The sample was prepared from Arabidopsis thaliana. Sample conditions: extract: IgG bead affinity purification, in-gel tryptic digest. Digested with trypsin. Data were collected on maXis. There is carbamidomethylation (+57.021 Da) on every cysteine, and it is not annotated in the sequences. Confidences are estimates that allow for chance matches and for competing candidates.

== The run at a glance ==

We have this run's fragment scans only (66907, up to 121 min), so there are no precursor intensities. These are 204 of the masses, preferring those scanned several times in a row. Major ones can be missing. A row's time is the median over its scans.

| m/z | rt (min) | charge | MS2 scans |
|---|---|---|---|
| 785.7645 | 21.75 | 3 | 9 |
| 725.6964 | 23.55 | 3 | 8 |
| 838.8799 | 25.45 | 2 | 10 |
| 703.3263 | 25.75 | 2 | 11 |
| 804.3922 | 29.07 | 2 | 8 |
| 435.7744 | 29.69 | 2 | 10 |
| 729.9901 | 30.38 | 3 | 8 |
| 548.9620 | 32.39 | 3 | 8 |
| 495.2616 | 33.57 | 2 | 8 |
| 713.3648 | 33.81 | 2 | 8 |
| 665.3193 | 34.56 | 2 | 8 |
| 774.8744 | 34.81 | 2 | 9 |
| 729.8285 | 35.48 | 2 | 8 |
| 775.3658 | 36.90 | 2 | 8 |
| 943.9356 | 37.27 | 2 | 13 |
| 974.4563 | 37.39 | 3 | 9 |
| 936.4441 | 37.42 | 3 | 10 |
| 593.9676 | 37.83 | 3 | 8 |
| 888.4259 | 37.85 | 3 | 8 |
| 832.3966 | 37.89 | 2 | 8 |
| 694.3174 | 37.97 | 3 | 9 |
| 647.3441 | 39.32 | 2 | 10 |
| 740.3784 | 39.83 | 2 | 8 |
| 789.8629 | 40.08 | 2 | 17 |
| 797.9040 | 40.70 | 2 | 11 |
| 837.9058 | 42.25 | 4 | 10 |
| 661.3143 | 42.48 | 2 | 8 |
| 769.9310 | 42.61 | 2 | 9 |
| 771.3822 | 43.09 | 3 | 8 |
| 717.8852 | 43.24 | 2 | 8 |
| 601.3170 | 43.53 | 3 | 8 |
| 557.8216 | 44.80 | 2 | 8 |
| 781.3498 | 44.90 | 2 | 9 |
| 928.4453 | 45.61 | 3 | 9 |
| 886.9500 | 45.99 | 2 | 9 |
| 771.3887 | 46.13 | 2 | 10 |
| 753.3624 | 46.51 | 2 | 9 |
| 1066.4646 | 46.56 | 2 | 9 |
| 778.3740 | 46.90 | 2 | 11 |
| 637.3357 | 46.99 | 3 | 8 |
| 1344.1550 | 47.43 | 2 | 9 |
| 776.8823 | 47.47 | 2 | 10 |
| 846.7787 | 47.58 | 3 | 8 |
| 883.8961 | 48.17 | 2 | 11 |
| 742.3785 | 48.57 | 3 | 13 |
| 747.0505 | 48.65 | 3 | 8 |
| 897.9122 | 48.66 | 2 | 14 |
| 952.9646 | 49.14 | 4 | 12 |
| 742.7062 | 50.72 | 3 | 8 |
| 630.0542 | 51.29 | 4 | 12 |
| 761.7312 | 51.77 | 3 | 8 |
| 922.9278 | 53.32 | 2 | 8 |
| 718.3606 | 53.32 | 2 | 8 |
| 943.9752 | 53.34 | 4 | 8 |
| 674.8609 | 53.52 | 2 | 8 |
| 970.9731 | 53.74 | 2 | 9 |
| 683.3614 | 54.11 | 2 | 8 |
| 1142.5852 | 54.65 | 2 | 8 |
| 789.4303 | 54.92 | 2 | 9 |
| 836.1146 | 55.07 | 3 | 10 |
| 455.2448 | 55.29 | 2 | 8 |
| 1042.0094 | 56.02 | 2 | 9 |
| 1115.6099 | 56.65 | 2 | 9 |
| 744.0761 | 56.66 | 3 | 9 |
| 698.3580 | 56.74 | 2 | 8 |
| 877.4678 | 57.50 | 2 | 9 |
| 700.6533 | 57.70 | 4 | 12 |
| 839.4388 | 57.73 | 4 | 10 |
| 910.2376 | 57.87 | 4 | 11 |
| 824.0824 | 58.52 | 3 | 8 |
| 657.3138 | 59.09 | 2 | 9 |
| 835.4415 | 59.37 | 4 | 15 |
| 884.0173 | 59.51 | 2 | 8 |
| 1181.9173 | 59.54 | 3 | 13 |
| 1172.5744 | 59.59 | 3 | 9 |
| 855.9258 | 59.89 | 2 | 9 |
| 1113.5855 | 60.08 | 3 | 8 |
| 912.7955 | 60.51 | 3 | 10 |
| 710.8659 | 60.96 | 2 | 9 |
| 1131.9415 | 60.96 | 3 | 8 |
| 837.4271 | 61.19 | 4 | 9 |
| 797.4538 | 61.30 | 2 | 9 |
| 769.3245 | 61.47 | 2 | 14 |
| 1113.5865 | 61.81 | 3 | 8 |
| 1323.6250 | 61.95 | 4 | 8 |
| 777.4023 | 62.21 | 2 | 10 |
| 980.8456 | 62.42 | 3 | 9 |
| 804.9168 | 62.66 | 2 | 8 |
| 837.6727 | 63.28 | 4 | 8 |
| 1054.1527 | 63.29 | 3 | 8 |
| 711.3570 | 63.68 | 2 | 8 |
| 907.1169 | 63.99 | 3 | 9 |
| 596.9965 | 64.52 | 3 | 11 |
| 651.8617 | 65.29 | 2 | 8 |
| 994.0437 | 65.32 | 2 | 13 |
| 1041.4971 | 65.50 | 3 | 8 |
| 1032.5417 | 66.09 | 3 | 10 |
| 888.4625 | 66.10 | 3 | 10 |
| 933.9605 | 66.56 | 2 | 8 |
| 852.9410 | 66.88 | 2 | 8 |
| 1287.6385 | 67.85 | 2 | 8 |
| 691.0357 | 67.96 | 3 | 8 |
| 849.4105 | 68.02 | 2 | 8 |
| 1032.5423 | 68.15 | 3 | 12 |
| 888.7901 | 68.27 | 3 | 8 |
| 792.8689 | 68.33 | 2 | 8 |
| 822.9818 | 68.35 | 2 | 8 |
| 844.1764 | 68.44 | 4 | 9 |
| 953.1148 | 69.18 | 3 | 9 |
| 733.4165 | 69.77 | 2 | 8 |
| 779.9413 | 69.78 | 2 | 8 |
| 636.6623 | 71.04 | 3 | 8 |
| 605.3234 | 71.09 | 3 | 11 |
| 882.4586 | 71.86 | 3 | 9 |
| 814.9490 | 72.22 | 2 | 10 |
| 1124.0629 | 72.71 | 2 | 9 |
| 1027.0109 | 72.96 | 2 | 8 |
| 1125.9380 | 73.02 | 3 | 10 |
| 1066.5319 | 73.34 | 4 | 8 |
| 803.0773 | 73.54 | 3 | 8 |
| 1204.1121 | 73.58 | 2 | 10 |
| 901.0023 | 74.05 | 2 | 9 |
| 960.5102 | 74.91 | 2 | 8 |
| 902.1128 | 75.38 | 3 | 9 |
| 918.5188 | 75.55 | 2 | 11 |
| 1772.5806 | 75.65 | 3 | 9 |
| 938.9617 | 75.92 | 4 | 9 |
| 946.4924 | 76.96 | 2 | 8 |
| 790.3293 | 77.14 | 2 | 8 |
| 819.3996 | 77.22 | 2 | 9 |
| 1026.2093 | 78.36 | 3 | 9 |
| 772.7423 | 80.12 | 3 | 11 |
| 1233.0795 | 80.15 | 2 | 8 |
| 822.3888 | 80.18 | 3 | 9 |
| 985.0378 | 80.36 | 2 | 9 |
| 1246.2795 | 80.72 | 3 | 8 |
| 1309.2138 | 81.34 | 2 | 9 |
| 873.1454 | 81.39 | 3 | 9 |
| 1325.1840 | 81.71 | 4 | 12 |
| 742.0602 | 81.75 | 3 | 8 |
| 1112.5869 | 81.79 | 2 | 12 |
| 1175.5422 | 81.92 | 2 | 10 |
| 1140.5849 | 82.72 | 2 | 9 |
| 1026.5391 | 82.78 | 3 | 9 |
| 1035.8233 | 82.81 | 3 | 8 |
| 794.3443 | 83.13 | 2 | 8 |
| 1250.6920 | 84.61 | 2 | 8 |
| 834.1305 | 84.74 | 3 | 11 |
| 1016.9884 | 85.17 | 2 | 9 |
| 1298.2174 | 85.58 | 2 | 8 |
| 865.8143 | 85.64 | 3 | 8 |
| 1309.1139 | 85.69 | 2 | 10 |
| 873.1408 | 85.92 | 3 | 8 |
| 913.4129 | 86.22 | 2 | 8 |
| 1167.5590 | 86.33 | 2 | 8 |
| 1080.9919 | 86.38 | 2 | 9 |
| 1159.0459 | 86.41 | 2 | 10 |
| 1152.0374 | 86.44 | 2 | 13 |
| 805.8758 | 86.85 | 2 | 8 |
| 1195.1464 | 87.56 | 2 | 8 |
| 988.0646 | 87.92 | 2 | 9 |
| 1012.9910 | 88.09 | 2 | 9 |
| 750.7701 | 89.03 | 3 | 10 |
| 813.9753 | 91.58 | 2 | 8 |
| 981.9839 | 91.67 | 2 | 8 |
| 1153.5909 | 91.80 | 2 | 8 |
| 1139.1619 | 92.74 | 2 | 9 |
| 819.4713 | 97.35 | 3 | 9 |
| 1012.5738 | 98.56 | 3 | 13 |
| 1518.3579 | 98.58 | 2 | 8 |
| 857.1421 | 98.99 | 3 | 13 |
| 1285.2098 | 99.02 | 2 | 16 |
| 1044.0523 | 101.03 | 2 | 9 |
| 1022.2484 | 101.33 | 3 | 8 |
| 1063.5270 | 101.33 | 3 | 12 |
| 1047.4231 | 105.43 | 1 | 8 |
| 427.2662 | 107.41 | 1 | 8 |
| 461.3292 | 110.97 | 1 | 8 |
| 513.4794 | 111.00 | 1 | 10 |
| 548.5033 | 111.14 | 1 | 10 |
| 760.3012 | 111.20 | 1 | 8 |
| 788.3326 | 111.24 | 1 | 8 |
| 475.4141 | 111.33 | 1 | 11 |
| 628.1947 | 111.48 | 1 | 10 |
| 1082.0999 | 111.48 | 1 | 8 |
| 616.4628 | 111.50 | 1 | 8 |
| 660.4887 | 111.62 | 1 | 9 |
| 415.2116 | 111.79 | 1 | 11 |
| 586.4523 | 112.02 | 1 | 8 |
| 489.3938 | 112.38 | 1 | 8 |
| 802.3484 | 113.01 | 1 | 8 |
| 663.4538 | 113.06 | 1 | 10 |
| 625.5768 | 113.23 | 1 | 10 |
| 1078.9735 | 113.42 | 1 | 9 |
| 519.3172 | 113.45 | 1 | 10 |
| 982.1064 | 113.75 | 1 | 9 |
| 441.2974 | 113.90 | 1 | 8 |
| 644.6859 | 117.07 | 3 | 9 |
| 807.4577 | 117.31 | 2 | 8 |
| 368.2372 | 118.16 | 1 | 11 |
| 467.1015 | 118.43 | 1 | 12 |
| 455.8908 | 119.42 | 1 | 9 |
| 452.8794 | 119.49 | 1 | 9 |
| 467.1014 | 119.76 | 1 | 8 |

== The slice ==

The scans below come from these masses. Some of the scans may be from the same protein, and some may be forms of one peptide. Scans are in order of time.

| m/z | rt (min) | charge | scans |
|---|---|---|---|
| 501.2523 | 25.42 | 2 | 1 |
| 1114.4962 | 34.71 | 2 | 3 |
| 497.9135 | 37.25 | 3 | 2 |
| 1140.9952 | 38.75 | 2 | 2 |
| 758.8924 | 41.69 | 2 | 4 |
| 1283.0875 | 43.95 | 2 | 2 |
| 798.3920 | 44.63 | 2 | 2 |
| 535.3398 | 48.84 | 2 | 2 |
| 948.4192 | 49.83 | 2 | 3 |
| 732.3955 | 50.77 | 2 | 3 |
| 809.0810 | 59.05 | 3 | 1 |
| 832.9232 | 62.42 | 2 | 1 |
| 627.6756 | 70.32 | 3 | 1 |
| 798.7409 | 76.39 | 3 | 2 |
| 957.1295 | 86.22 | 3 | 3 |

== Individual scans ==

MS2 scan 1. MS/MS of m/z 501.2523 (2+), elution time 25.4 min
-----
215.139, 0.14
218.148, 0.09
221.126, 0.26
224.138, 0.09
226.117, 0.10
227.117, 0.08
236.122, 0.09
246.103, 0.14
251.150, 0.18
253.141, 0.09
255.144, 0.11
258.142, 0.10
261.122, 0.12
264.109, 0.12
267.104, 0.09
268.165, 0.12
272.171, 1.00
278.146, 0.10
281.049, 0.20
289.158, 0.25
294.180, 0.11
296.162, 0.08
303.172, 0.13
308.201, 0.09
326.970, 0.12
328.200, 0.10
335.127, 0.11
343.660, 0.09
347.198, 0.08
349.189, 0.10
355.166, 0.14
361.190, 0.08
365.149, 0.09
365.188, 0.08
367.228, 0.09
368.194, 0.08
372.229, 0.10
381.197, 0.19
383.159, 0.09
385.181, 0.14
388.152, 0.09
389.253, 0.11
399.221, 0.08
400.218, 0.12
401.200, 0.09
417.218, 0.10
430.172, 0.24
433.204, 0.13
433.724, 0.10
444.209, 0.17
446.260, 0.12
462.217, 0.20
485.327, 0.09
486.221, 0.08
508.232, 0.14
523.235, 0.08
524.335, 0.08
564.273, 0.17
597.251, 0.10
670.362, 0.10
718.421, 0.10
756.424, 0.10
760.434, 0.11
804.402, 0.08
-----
Best candidate: no confident match

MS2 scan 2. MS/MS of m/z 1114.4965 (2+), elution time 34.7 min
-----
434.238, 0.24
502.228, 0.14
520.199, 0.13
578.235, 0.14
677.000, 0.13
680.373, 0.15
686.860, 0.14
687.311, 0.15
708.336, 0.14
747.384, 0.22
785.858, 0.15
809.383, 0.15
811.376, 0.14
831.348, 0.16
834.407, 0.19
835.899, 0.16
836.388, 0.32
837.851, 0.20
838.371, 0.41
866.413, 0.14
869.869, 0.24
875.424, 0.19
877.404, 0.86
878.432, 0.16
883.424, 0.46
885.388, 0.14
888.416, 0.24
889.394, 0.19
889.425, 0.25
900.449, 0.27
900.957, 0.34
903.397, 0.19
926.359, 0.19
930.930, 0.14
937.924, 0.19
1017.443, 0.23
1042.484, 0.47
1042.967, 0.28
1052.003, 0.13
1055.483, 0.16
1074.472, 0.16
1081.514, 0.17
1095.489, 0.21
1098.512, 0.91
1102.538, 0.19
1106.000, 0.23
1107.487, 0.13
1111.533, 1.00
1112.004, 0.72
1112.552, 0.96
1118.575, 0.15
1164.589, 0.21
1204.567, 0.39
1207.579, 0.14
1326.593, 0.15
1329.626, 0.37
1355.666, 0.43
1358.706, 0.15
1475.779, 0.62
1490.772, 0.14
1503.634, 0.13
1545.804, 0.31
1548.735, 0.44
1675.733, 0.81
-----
Best candidate: unidentified

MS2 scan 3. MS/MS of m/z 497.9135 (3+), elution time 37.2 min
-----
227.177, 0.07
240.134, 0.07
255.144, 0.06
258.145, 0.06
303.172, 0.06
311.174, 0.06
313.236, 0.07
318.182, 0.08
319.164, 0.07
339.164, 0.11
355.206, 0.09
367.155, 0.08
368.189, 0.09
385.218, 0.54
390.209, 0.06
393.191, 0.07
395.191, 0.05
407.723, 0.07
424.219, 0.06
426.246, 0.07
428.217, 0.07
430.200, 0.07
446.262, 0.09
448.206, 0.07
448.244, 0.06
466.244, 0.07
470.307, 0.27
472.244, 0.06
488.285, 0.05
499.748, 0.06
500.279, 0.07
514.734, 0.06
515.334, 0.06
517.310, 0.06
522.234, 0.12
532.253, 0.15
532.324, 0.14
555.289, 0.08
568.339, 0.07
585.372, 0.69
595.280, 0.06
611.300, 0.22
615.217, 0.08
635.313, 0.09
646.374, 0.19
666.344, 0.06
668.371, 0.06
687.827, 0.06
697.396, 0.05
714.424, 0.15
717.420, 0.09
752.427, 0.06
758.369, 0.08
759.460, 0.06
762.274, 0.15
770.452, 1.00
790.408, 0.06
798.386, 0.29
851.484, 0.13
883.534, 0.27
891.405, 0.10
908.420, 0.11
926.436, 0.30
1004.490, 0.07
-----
Best candidate: VESIHQYIESMR
Match probability: 99%
Protein: Nuclear pore complex protein NUP58 (NUP58, Q8RWH9)
Peak annotations: 926.436 = y7, 798.386 = y6, 532.253 = y8^2+, 522.234 = y4, 908.420 = y7-H2O, 339.164 = b6-NH3^2+, 635.313 = y5, 393.191 = y3, 687.827 = y11-H2O^2+

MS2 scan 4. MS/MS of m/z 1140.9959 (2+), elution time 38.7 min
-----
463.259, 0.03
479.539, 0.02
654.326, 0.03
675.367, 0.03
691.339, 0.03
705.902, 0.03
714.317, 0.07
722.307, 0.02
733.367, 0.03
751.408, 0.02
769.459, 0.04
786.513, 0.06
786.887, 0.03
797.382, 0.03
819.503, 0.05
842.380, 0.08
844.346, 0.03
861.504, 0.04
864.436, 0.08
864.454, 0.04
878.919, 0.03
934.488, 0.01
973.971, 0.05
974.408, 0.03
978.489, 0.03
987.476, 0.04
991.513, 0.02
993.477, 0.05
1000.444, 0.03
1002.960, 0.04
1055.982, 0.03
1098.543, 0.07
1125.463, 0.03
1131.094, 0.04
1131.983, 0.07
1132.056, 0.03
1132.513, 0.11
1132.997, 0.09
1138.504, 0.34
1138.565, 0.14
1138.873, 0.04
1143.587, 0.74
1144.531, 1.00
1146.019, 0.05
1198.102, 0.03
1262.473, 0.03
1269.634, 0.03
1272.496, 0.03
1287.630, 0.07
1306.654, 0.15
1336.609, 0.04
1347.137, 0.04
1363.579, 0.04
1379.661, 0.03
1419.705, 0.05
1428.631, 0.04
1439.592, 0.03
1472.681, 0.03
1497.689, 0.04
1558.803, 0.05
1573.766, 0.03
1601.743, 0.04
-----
Best candidate: IGYGNSFAAQEEGDQAM[Oxidation]SAYR
Match probability: 90%
Protein: Anaphase-promoting complex subunit 6 (APC6, B3DNN5)
Peak annotations: 1138.504 = b11, 842.380 = y7, 714.317 = y6, 1131.983 = p-H2O^2+, 1272.496 = y11, 1439.592 = b14, 974.408 = y18^2+, 1125.463 = y10-H2O, 722.307 = b7-NH3

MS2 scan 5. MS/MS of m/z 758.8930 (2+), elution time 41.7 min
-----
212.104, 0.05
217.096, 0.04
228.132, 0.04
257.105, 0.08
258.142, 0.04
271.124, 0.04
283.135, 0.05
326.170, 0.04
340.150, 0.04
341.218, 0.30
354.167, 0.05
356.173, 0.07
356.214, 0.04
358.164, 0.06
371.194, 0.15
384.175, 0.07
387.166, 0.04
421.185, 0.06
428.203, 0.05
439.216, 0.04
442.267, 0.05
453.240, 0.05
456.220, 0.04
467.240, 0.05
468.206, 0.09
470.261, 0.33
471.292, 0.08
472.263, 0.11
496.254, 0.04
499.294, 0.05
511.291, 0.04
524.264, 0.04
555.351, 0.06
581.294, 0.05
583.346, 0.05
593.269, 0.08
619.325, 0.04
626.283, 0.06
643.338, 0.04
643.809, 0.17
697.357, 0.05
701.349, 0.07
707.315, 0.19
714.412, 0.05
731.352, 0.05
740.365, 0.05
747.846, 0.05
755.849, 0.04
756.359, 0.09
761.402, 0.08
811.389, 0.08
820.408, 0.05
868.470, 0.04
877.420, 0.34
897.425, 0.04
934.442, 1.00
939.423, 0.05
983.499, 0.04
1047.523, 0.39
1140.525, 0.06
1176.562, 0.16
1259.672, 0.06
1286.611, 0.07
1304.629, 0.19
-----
Best candidate: IVQELGGINTAMDR
Match probability: 99%
Protein: Nuclear pore complex protein NUP58 (NUP58, Q8RWH9)
Peak annotations: 934.442 = y9, 1047.523 = y10, 877.420 = y8, 470.261 = b4, 341.218 = b3, 1304.629 = y12, 707.315 = y6, 643.809 = y12-H2O^2+, 1176.562 = y11, 371.194 = internal-QEL, 593.269 = y5, 1286.611 = y12-H2O, 555.351 = a5, 421.185 = y3, 820.408 = y7, 453.240 = b4-NH3, 583.346 = b5, 442.267 = a4, 524.264 = y10^2+, 439.216 = y8^2+

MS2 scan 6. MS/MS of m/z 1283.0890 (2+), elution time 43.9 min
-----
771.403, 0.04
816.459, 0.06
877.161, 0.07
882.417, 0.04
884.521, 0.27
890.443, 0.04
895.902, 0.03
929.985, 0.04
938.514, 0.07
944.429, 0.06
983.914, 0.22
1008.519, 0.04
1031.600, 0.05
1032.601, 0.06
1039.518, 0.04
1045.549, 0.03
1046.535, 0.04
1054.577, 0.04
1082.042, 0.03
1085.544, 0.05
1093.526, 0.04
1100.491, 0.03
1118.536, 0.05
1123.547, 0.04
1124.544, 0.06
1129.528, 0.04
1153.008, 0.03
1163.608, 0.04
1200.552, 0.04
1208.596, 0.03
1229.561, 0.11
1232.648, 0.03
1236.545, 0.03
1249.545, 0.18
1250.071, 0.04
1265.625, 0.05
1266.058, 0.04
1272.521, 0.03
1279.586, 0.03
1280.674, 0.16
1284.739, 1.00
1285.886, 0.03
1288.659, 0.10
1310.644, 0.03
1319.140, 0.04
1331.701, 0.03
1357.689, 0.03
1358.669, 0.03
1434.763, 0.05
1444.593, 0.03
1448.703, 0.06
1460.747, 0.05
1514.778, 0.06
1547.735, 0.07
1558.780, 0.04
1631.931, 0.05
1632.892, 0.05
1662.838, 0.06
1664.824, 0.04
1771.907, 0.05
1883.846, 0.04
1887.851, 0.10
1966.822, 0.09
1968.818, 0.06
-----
Best candidate: AITEEEDDVDVADMVVESWEKR
Match probability: 55%
Not ruled out: DSNCWNSPSGM[Oxidation]GFMIRGKTYLK - 15%
Protein: Uncharacterized protein AT4g08710 (At4g08710, Q9LD59), if the peptide is right
Peak annotations for the leading candidate: 1662.838 = y14, 1448.703 = y12, 1163.608 = y9

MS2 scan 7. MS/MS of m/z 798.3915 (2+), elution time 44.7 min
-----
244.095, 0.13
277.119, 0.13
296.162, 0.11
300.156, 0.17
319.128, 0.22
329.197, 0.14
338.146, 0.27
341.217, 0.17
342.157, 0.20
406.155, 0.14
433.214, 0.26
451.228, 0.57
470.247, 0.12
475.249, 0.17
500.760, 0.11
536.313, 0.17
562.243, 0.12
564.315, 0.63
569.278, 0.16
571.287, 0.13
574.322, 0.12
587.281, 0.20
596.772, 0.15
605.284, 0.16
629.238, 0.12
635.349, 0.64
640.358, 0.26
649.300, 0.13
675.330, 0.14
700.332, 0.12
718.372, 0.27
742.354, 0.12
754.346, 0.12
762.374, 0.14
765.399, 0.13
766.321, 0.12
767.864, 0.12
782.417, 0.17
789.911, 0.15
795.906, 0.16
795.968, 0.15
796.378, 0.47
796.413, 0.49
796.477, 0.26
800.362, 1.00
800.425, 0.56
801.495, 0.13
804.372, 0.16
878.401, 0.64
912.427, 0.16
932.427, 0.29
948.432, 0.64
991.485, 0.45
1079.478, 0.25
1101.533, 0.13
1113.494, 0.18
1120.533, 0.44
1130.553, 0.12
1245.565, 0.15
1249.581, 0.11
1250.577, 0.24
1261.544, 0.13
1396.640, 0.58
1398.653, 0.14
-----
Best candidate: AKFEELCSDLLDR
Match probability: 99%
Protein: Heat shock 70 kDa protein 6, chloroplastic (HSP70-6, Q9STW6)
Peak annotations: 878.401 = b7, 948.432 = b8-NH3, 1396.640 = y11, 991.485 = y8, 1120.533 = y9, 718.372 = b6, 587.281 = b5-H2O, 605.284 = b5, 329.197 = b3-H2O, 754.346 = y12-NH3^2+, 1249.581 = y10

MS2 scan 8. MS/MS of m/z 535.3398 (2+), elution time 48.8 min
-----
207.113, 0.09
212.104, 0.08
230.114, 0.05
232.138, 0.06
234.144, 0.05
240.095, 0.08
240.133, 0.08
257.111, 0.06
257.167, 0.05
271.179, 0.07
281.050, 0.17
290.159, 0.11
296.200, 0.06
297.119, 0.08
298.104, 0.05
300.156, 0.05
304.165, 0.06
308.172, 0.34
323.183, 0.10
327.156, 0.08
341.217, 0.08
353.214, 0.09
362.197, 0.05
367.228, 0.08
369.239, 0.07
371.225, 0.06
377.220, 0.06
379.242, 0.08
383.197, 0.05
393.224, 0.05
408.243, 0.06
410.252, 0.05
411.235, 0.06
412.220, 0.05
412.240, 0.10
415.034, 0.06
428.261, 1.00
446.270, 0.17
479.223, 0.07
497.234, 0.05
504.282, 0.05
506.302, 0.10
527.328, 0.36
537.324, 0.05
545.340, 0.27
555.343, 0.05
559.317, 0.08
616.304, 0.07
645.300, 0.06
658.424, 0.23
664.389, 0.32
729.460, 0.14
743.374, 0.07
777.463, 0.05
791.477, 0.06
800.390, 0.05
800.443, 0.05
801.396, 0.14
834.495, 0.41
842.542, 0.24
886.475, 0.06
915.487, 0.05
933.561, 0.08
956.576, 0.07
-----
Best candidate: INLALVSAIR
Match probability: 99%
Protein: E3 ubiquitin-protein ligase ORTHRUS 1 (ORTH1, Q9FKA7) (or a close relative)
Peak annotations: 428.261 = y4-H2O, 527.328 = y5-H2O, 545.340 = y5, 842.542 = y8, 658.424 = y6, 446.270 = y4, 729.460 = y7, 341.217 = b3, 956.576 = y9, 271.179 = y2-NH3, 371.225 = internal-ALVS

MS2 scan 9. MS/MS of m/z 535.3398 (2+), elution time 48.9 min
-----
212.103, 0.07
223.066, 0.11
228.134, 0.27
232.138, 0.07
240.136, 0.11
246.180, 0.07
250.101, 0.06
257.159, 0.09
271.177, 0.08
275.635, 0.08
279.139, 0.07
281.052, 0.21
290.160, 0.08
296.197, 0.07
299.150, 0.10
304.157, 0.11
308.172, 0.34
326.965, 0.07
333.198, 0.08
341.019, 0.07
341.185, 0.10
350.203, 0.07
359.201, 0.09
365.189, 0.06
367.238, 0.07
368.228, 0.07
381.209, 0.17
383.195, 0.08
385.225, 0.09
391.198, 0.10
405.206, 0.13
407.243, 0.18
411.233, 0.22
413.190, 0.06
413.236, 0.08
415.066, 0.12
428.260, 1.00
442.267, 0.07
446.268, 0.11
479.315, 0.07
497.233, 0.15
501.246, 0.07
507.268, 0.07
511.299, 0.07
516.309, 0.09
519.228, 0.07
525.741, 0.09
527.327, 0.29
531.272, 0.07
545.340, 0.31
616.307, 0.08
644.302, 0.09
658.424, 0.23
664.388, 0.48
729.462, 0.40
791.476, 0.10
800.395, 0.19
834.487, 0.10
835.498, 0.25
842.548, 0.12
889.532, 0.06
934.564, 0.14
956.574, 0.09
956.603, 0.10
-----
Same precursor as scan 8 and at about the same time. Recurring here: that scan's y4, y5, y6, y7 and y8.
Best candidate: INLALVSAIR
Match probability: 99%
Protein: E3 ubiquitin-protein ligase ORTHRUS 1 (ORTH1, Q9FKA7) (or a close relative)
Peak annotations: 428.260 = y4-H2O, 729.462 = y7, 545.340 = y5, 527.327 = y5-H2O, 228.134 = b2, 658.424 = y6, 842.548 = y8, 446.268 = y4, 271.177 = y2-NH3

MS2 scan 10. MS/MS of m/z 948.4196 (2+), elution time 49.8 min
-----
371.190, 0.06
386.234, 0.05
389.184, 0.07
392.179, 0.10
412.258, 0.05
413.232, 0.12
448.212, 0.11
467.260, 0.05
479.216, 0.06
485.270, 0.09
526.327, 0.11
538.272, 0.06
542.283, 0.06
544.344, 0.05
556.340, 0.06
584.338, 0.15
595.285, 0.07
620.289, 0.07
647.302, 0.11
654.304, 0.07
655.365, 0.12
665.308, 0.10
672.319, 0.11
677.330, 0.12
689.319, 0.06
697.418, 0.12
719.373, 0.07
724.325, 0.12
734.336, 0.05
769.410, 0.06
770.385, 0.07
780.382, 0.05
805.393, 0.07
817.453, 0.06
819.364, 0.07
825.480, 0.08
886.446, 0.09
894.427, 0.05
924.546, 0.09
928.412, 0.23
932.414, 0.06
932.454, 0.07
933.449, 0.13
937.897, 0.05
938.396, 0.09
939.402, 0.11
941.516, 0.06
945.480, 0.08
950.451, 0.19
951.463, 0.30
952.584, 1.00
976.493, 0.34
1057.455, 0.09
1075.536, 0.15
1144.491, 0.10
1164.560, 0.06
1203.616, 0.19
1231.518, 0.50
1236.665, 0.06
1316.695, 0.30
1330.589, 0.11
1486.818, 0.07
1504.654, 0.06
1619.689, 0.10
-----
Best candidate: LYDSSVSSEGFEFDASR
Match probability: 99%
Protein: Nuclear pore complex protein NUP58 (NUP58, Q8RWH9)
Peak annotations: 1231.518 = y11, 928.412 = y8, 724.325 = y6, 939.402 = p-H2O^2+, 647.302 = b6-H2O, 1330.589 = y12, 448.212 = y4, 1619.689 = y15, 392.179 = b3, 665.308 = b6, 1144.491 = y10, 1057.455 = y9, 595.285 = y5, 479.216 = b4, 1504.654 = y14, 734.336 = b7-H2O

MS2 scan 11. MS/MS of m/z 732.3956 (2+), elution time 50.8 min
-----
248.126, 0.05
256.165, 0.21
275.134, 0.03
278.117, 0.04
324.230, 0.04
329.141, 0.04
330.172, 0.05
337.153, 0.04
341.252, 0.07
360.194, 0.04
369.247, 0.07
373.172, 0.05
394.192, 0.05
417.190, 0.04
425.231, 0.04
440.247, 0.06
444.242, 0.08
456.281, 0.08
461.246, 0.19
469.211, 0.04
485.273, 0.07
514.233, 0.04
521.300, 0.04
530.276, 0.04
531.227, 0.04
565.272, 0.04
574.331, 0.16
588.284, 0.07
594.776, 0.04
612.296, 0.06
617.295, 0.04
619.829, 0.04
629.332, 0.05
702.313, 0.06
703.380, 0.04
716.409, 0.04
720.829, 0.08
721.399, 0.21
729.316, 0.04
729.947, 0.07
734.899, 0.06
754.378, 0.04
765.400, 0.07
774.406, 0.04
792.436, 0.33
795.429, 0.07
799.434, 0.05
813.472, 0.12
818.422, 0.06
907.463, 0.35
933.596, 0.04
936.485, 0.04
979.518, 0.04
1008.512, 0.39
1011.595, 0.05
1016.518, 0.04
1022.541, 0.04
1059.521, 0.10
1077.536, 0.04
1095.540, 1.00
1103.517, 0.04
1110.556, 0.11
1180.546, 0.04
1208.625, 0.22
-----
Best candidate: AAILSTDAFLTNAR
Match probability: 99%
Protein: Protein arginine N-methyltransferase 1.5 (PMRT15, Q8GWT4)
Peak annotations: 1095.540 = y10, 1008.512 = y9, 907.463 = y8, 792.436 = y7, 1208.625 = y11, 256.165 = b3, 721.399 = y6, 461.246 = y4, 574.331 = y5, 456.281 = b5, 369.247 = b4, 341.252 = a4, 360.194 = y3, 1077.536 = y10-H2O, 703.380 = y6-H2O

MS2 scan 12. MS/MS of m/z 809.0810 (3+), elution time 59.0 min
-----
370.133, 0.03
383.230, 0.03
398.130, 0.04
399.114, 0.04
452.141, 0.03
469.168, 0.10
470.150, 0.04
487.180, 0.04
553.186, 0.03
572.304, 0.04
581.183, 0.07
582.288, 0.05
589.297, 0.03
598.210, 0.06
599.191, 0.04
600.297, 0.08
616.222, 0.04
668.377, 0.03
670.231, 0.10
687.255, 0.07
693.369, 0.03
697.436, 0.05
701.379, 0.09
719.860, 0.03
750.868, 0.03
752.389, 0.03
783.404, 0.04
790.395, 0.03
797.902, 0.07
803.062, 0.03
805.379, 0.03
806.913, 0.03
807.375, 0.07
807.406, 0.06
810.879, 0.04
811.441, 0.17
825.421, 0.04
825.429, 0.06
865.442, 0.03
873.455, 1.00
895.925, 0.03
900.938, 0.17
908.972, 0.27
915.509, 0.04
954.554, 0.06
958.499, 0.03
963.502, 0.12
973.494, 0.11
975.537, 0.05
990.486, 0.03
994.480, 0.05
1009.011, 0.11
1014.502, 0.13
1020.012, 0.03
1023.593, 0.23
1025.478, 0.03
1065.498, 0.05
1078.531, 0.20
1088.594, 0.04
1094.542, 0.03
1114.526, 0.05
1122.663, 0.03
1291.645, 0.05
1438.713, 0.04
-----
Best candidate: GIVQNIDSPILEWTQGHQFSR
Match probability: 60%
Protein: Uncharacterized protein (AN1_LOCUS13339, A0A654FDZ1), if the peptide is right
Peak annotations: 1078.531 = y18^2+, 900.938 = y15^2+, 1014.502 = y17^2+, 1009.011 = b18^2+, 803.062 = p-H2O^3+

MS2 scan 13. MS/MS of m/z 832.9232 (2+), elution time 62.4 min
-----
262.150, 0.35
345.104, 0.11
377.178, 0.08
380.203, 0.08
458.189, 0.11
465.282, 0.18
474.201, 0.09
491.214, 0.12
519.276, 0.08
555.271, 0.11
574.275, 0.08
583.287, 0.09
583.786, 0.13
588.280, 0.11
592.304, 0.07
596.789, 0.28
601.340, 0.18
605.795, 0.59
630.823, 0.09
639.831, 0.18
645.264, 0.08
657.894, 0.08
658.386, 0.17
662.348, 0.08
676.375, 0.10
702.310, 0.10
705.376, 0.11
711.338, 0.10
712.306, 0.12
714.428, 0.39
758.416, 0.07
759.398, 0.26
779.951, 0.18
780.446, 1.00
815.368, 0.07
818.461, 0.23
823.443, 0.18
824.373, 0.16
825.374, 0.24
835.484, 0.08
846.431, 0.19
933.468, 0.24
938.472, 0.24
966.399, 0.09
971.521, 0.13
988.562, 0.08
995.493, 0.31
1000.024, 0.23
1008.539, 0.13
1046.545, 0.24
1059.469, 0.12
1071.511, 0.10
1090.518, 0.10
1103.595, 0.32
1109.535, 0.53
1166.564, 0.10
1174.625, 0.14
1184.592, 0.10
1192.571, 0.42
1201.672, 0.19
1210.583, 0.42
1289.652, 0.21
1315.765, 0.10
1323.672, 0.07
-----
Best candidate: FDIDAN[Deamidated]GILSVSAVDK
Match probability: 90%
Protein: Heat shock 70 kDa protein 6, chloroplastic (HSP70-6, Q9STW6)
Peak annotations: 1103.595 = y11, 759.398 = y15^2+, 818.461 = y8, 1289.652 = y13, 1174.625 = y12, 491.214 = b4, 705.376 = y7, 519.276 = y5, 988.562 = y10

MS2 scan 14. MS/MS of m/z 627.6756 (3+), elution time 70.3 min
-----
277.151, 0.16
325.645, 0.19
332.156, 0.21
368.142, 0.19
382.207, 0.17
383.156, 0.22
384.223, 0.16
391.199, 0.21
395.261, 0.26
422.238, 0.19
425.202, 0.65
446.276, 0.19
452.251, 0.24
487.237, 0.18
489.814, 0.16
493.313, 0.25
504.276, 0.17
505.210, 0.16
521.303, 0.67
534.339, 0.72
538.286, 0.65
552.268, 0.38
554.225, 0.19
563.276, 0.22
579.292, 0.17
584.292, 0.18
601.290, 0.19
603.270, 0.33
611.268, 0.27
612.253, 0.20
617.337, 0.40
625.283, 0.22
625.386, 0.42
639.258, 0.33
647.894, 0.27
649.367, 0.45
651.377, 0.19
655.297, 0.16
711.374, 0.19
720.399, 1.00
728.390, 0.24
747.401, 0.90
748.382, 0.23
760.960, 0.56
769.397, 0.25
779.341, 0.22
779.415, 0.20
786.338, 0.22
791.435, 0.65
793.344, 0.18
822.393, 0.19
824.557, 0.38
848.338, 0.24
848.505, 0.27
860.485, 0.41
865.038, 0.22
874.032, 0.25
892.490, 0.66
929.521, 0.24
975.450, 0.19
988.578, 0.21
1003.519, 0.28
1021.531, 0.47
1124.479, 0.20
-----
Best candidate: PLPNVPELETAADLFVR
Match probability: 99%
Protein: E3 ubiquitin-protein ligase ORTHRUS 1 (ORTH1, Q9FKA7)
Peak annotations: 720.399 = y6, 747.401 = b7, 534.339 = y4, 521.303 = b5, 892.490 = y8, 791.435 = y7, 1021.531 = y9, 649.367 = y5, 860.485 = b8, 1003.519 = y9-H2O, 493.313 = a5, 422.238 = b4, 504.276 = b5-NH3

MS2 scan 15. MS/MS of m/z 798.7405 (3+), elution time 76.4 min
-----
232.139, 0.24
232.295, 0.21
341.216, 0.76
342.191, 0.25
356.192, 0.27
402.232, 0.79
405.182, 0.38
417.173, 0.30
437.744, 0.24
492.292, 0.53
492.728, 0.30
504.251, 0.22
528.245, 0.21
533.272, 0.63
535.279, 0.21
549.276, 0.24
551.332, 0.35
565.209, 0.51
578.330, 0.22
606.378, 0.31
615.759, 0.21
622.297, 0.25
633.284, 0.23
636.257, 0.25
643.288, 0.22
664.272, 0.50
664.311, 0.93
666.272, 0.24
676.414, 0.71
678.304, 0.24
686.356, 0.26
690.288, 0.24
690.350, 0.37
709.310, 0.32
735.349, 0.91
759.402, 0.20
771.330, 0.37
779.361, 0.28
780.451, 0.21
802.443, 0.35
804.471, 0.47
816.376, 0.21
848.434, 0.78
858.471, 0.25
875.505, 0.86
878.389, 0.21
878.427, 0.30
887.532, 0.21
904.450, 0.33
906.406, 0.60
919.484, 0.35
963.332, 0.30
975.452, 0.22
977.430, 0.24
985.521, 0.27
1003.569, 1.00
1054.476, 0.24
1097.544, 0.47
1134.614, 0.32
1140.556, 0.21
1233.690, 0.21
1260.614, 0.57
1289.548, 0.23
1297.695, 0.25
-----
Best candidate: VAALTNDPSDIYMQAQALFLGR
Match probability: 90%
Protein: Anaphase-promoting complex subunit 6 (APC6, B3DNN5)
Peak annotations: 1003.569 = y9, 875.505 = y8, 676.414 = y6, 1260.614 = b12, 492.292 = y4, 1097.544 = b11, 804.471 = y7, 904.450 = y16-NH3^2+, 1134.614 = y10, 858.471 = y8-NH3, 1297.695 = y11, 232.139 = y2

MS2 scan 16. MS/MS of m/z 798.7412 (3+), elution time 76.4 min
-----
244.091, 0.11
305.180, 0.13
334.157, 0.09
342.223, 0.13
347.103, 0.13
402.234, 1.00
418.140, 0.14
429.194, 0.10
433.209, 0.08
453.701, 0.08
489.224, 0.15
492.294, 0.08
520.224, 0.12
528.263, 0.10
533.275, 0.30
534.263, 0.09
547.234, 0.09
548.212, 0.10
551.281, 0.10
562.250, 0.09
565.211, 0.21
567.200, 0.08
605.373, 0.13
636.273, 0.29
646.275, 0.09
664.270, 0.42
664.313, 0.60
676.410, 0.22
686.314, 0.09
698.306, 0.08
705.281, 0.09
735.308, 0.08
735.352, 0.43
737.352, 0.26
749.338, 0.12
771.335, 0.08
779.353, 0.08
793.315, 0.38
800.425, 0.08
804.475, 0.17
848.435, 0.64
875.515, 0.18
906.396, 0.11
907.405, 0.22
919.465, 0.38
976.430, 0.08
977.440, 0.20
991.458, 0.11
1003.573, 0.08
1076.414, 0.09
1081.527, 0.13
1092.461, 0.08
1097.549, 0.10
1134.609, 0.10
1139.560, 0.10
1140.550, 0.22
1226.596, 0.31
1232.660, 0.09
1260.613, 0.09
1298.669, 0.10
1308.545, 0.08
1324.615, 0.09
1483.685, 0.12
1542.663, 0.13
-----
Same precursor as scan 15 and at about the same time. The peaks in common include scan 15's b11, b12, y4, y6, y7, y8, y9 and y10.
Best candidate: VAALTNDPSDIYMQAQALFLGR
Match probability: 90%
Protein: Anaphase-promoting complex subunit 6 (APC6, B3DNN5)
Peak annotations: 676.410 = y6, 875.515 = y8, 804.475 = y7, 605.373 = y5, 1097.549 = b11, 1134.609 = y10, 1139.560 = y21-NH3^2+, 1260.613 = b12, 1003.573 = y9, 492.294 = y4

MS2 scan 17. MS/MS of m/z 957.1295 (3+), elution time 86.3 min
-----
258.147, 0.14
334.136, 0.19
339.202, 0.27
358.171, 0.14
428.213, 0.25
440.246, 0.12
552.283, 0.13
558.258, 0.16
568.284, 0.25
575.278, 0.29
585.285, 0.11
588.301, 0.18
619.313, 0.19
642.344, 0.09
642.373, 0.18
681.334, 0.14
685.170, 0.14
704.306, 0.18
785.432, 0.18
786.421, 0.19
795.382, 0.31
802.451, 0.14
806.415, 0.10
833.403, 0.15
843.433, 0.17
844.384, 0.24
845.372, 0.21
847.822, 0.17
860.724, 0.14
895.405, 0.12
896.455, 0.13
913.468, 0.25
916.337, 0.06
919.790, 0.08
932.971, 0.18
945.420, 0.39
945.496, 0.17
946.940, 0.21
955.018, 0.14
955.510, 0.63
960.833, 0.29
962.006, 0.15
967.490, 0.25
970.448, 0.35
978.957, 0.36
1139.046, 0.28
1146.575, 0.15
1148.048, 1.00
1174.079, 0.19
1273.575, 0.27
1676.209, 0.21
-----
Best candidate: DFLQAPLQPLMDNLEAQTYETFER
Match probability: 90%
Protein: Protein arginine N-methyltransferase 1.5 (PMRT15, Q8GWT4)
Peak annotations: 1148.048 = y19^2+, 945.420 = y7, 978.957 = y16^2+, 970.448 = y16-NH3^2+, 575.278 = b5, 1139.046 = y19-H2O^2+, 339.202 = internal-PLQ, 1273.575 = y10, 428.213 = internal-NLEA, 913.468 = b8, 844.384 = y6, 785.432 = b7, 558.258 = b5-NH3, 358.171 = b3-H2O, 681.334 = y5, 896.455 = b8-NH3, 552.283 = y4

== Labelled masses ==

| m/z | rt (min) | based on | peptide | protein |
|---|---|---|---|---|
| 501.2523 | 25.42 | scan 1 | not assigned | - |
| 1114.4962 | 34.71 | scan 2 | not assigned | - |
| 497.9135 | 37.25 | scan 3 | VESIHQYIESMR | NUP58 |
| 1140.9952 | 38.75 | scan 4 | IGYGNSFAAQEEGDQAM[Oxidation]SAYR | APC6 |
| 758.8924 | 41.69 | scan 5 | IVQELGGINTAMDR | NUP58 |
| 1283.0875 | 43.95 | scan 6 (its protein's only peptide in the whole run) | AITEEEDDVDVADMVVESWEKR (uncertain) | Uncharacterized protein AT4g08710 (Q9LD59), if the peptide is right (rests on one peptide) |
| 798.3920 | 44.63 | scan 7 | AKFEELCSDLLDR | HSP70-6 |
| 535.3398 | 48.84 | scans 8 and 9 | INLALVSAIR | ORTH1 (or a close relative) |
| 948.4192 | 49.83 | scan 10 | LYDSSVSSEGFEFDASR | NUP58 |
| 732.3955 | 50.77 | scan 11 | AAILSTDAFLTNAR | PMRT15 |
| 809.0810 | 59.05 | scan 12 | GIVQNIDSPILEWTQGHQFSR (uncertain) | Uncharacterized protein (A0A654FDZ1), if the peptide is right |
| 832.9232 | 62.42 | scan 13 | FDIDAN[Deamidated]GILSVSAVDK | HSP70-6 |
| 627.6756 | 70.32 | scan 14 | PLPNVPELETAADLFVR | ORTH1 |
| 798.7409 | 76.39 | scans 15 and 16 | VAALTNDPSDIYMQAQALFLGR | APC6 |
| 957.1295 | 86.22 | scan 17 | DFLQAPLQPLMDNLEAQTYETFER | PMRT15 |

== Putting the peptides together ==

- Scans 3, 5 and 10: 3 peptides of Nuclear pore complex protein NUP58 (NUP58, Q8RWH9). These scans cover residues 143-173 and 322-333 of its 513 residues.
- Scans 4, 15 and 16: 2 peptides of Anaphase-promoting complex subunit 6 (APC6, B3DNN5). These scans cover residues 32-53 and 347-367 of its 543 residues.
- Scans 7 and 13: 2 peptides of Heat shock 70 kDa protein 6, chloroplastic (HSP70-6, Q9STW6). These scans cover residues 374-386 and 547-562 of its 718 residues.
- Scans 8, 9 and 14: 2 peptides of E3 ubiquitin-protein ligase ORTHRUS 1 (ORTH1, Q9FKA7). These scans cover residues 182-191 and 426-442 of its 617 residues. 1 of the peptides could also come from a close relative.
- Scans 11 and 17: 2 peptides of Protein arginine N-methyltransferase 1.5 (PMRT15, Q8GWT4). These scans cover residues 221-234 and 312-335 of its 642 residues.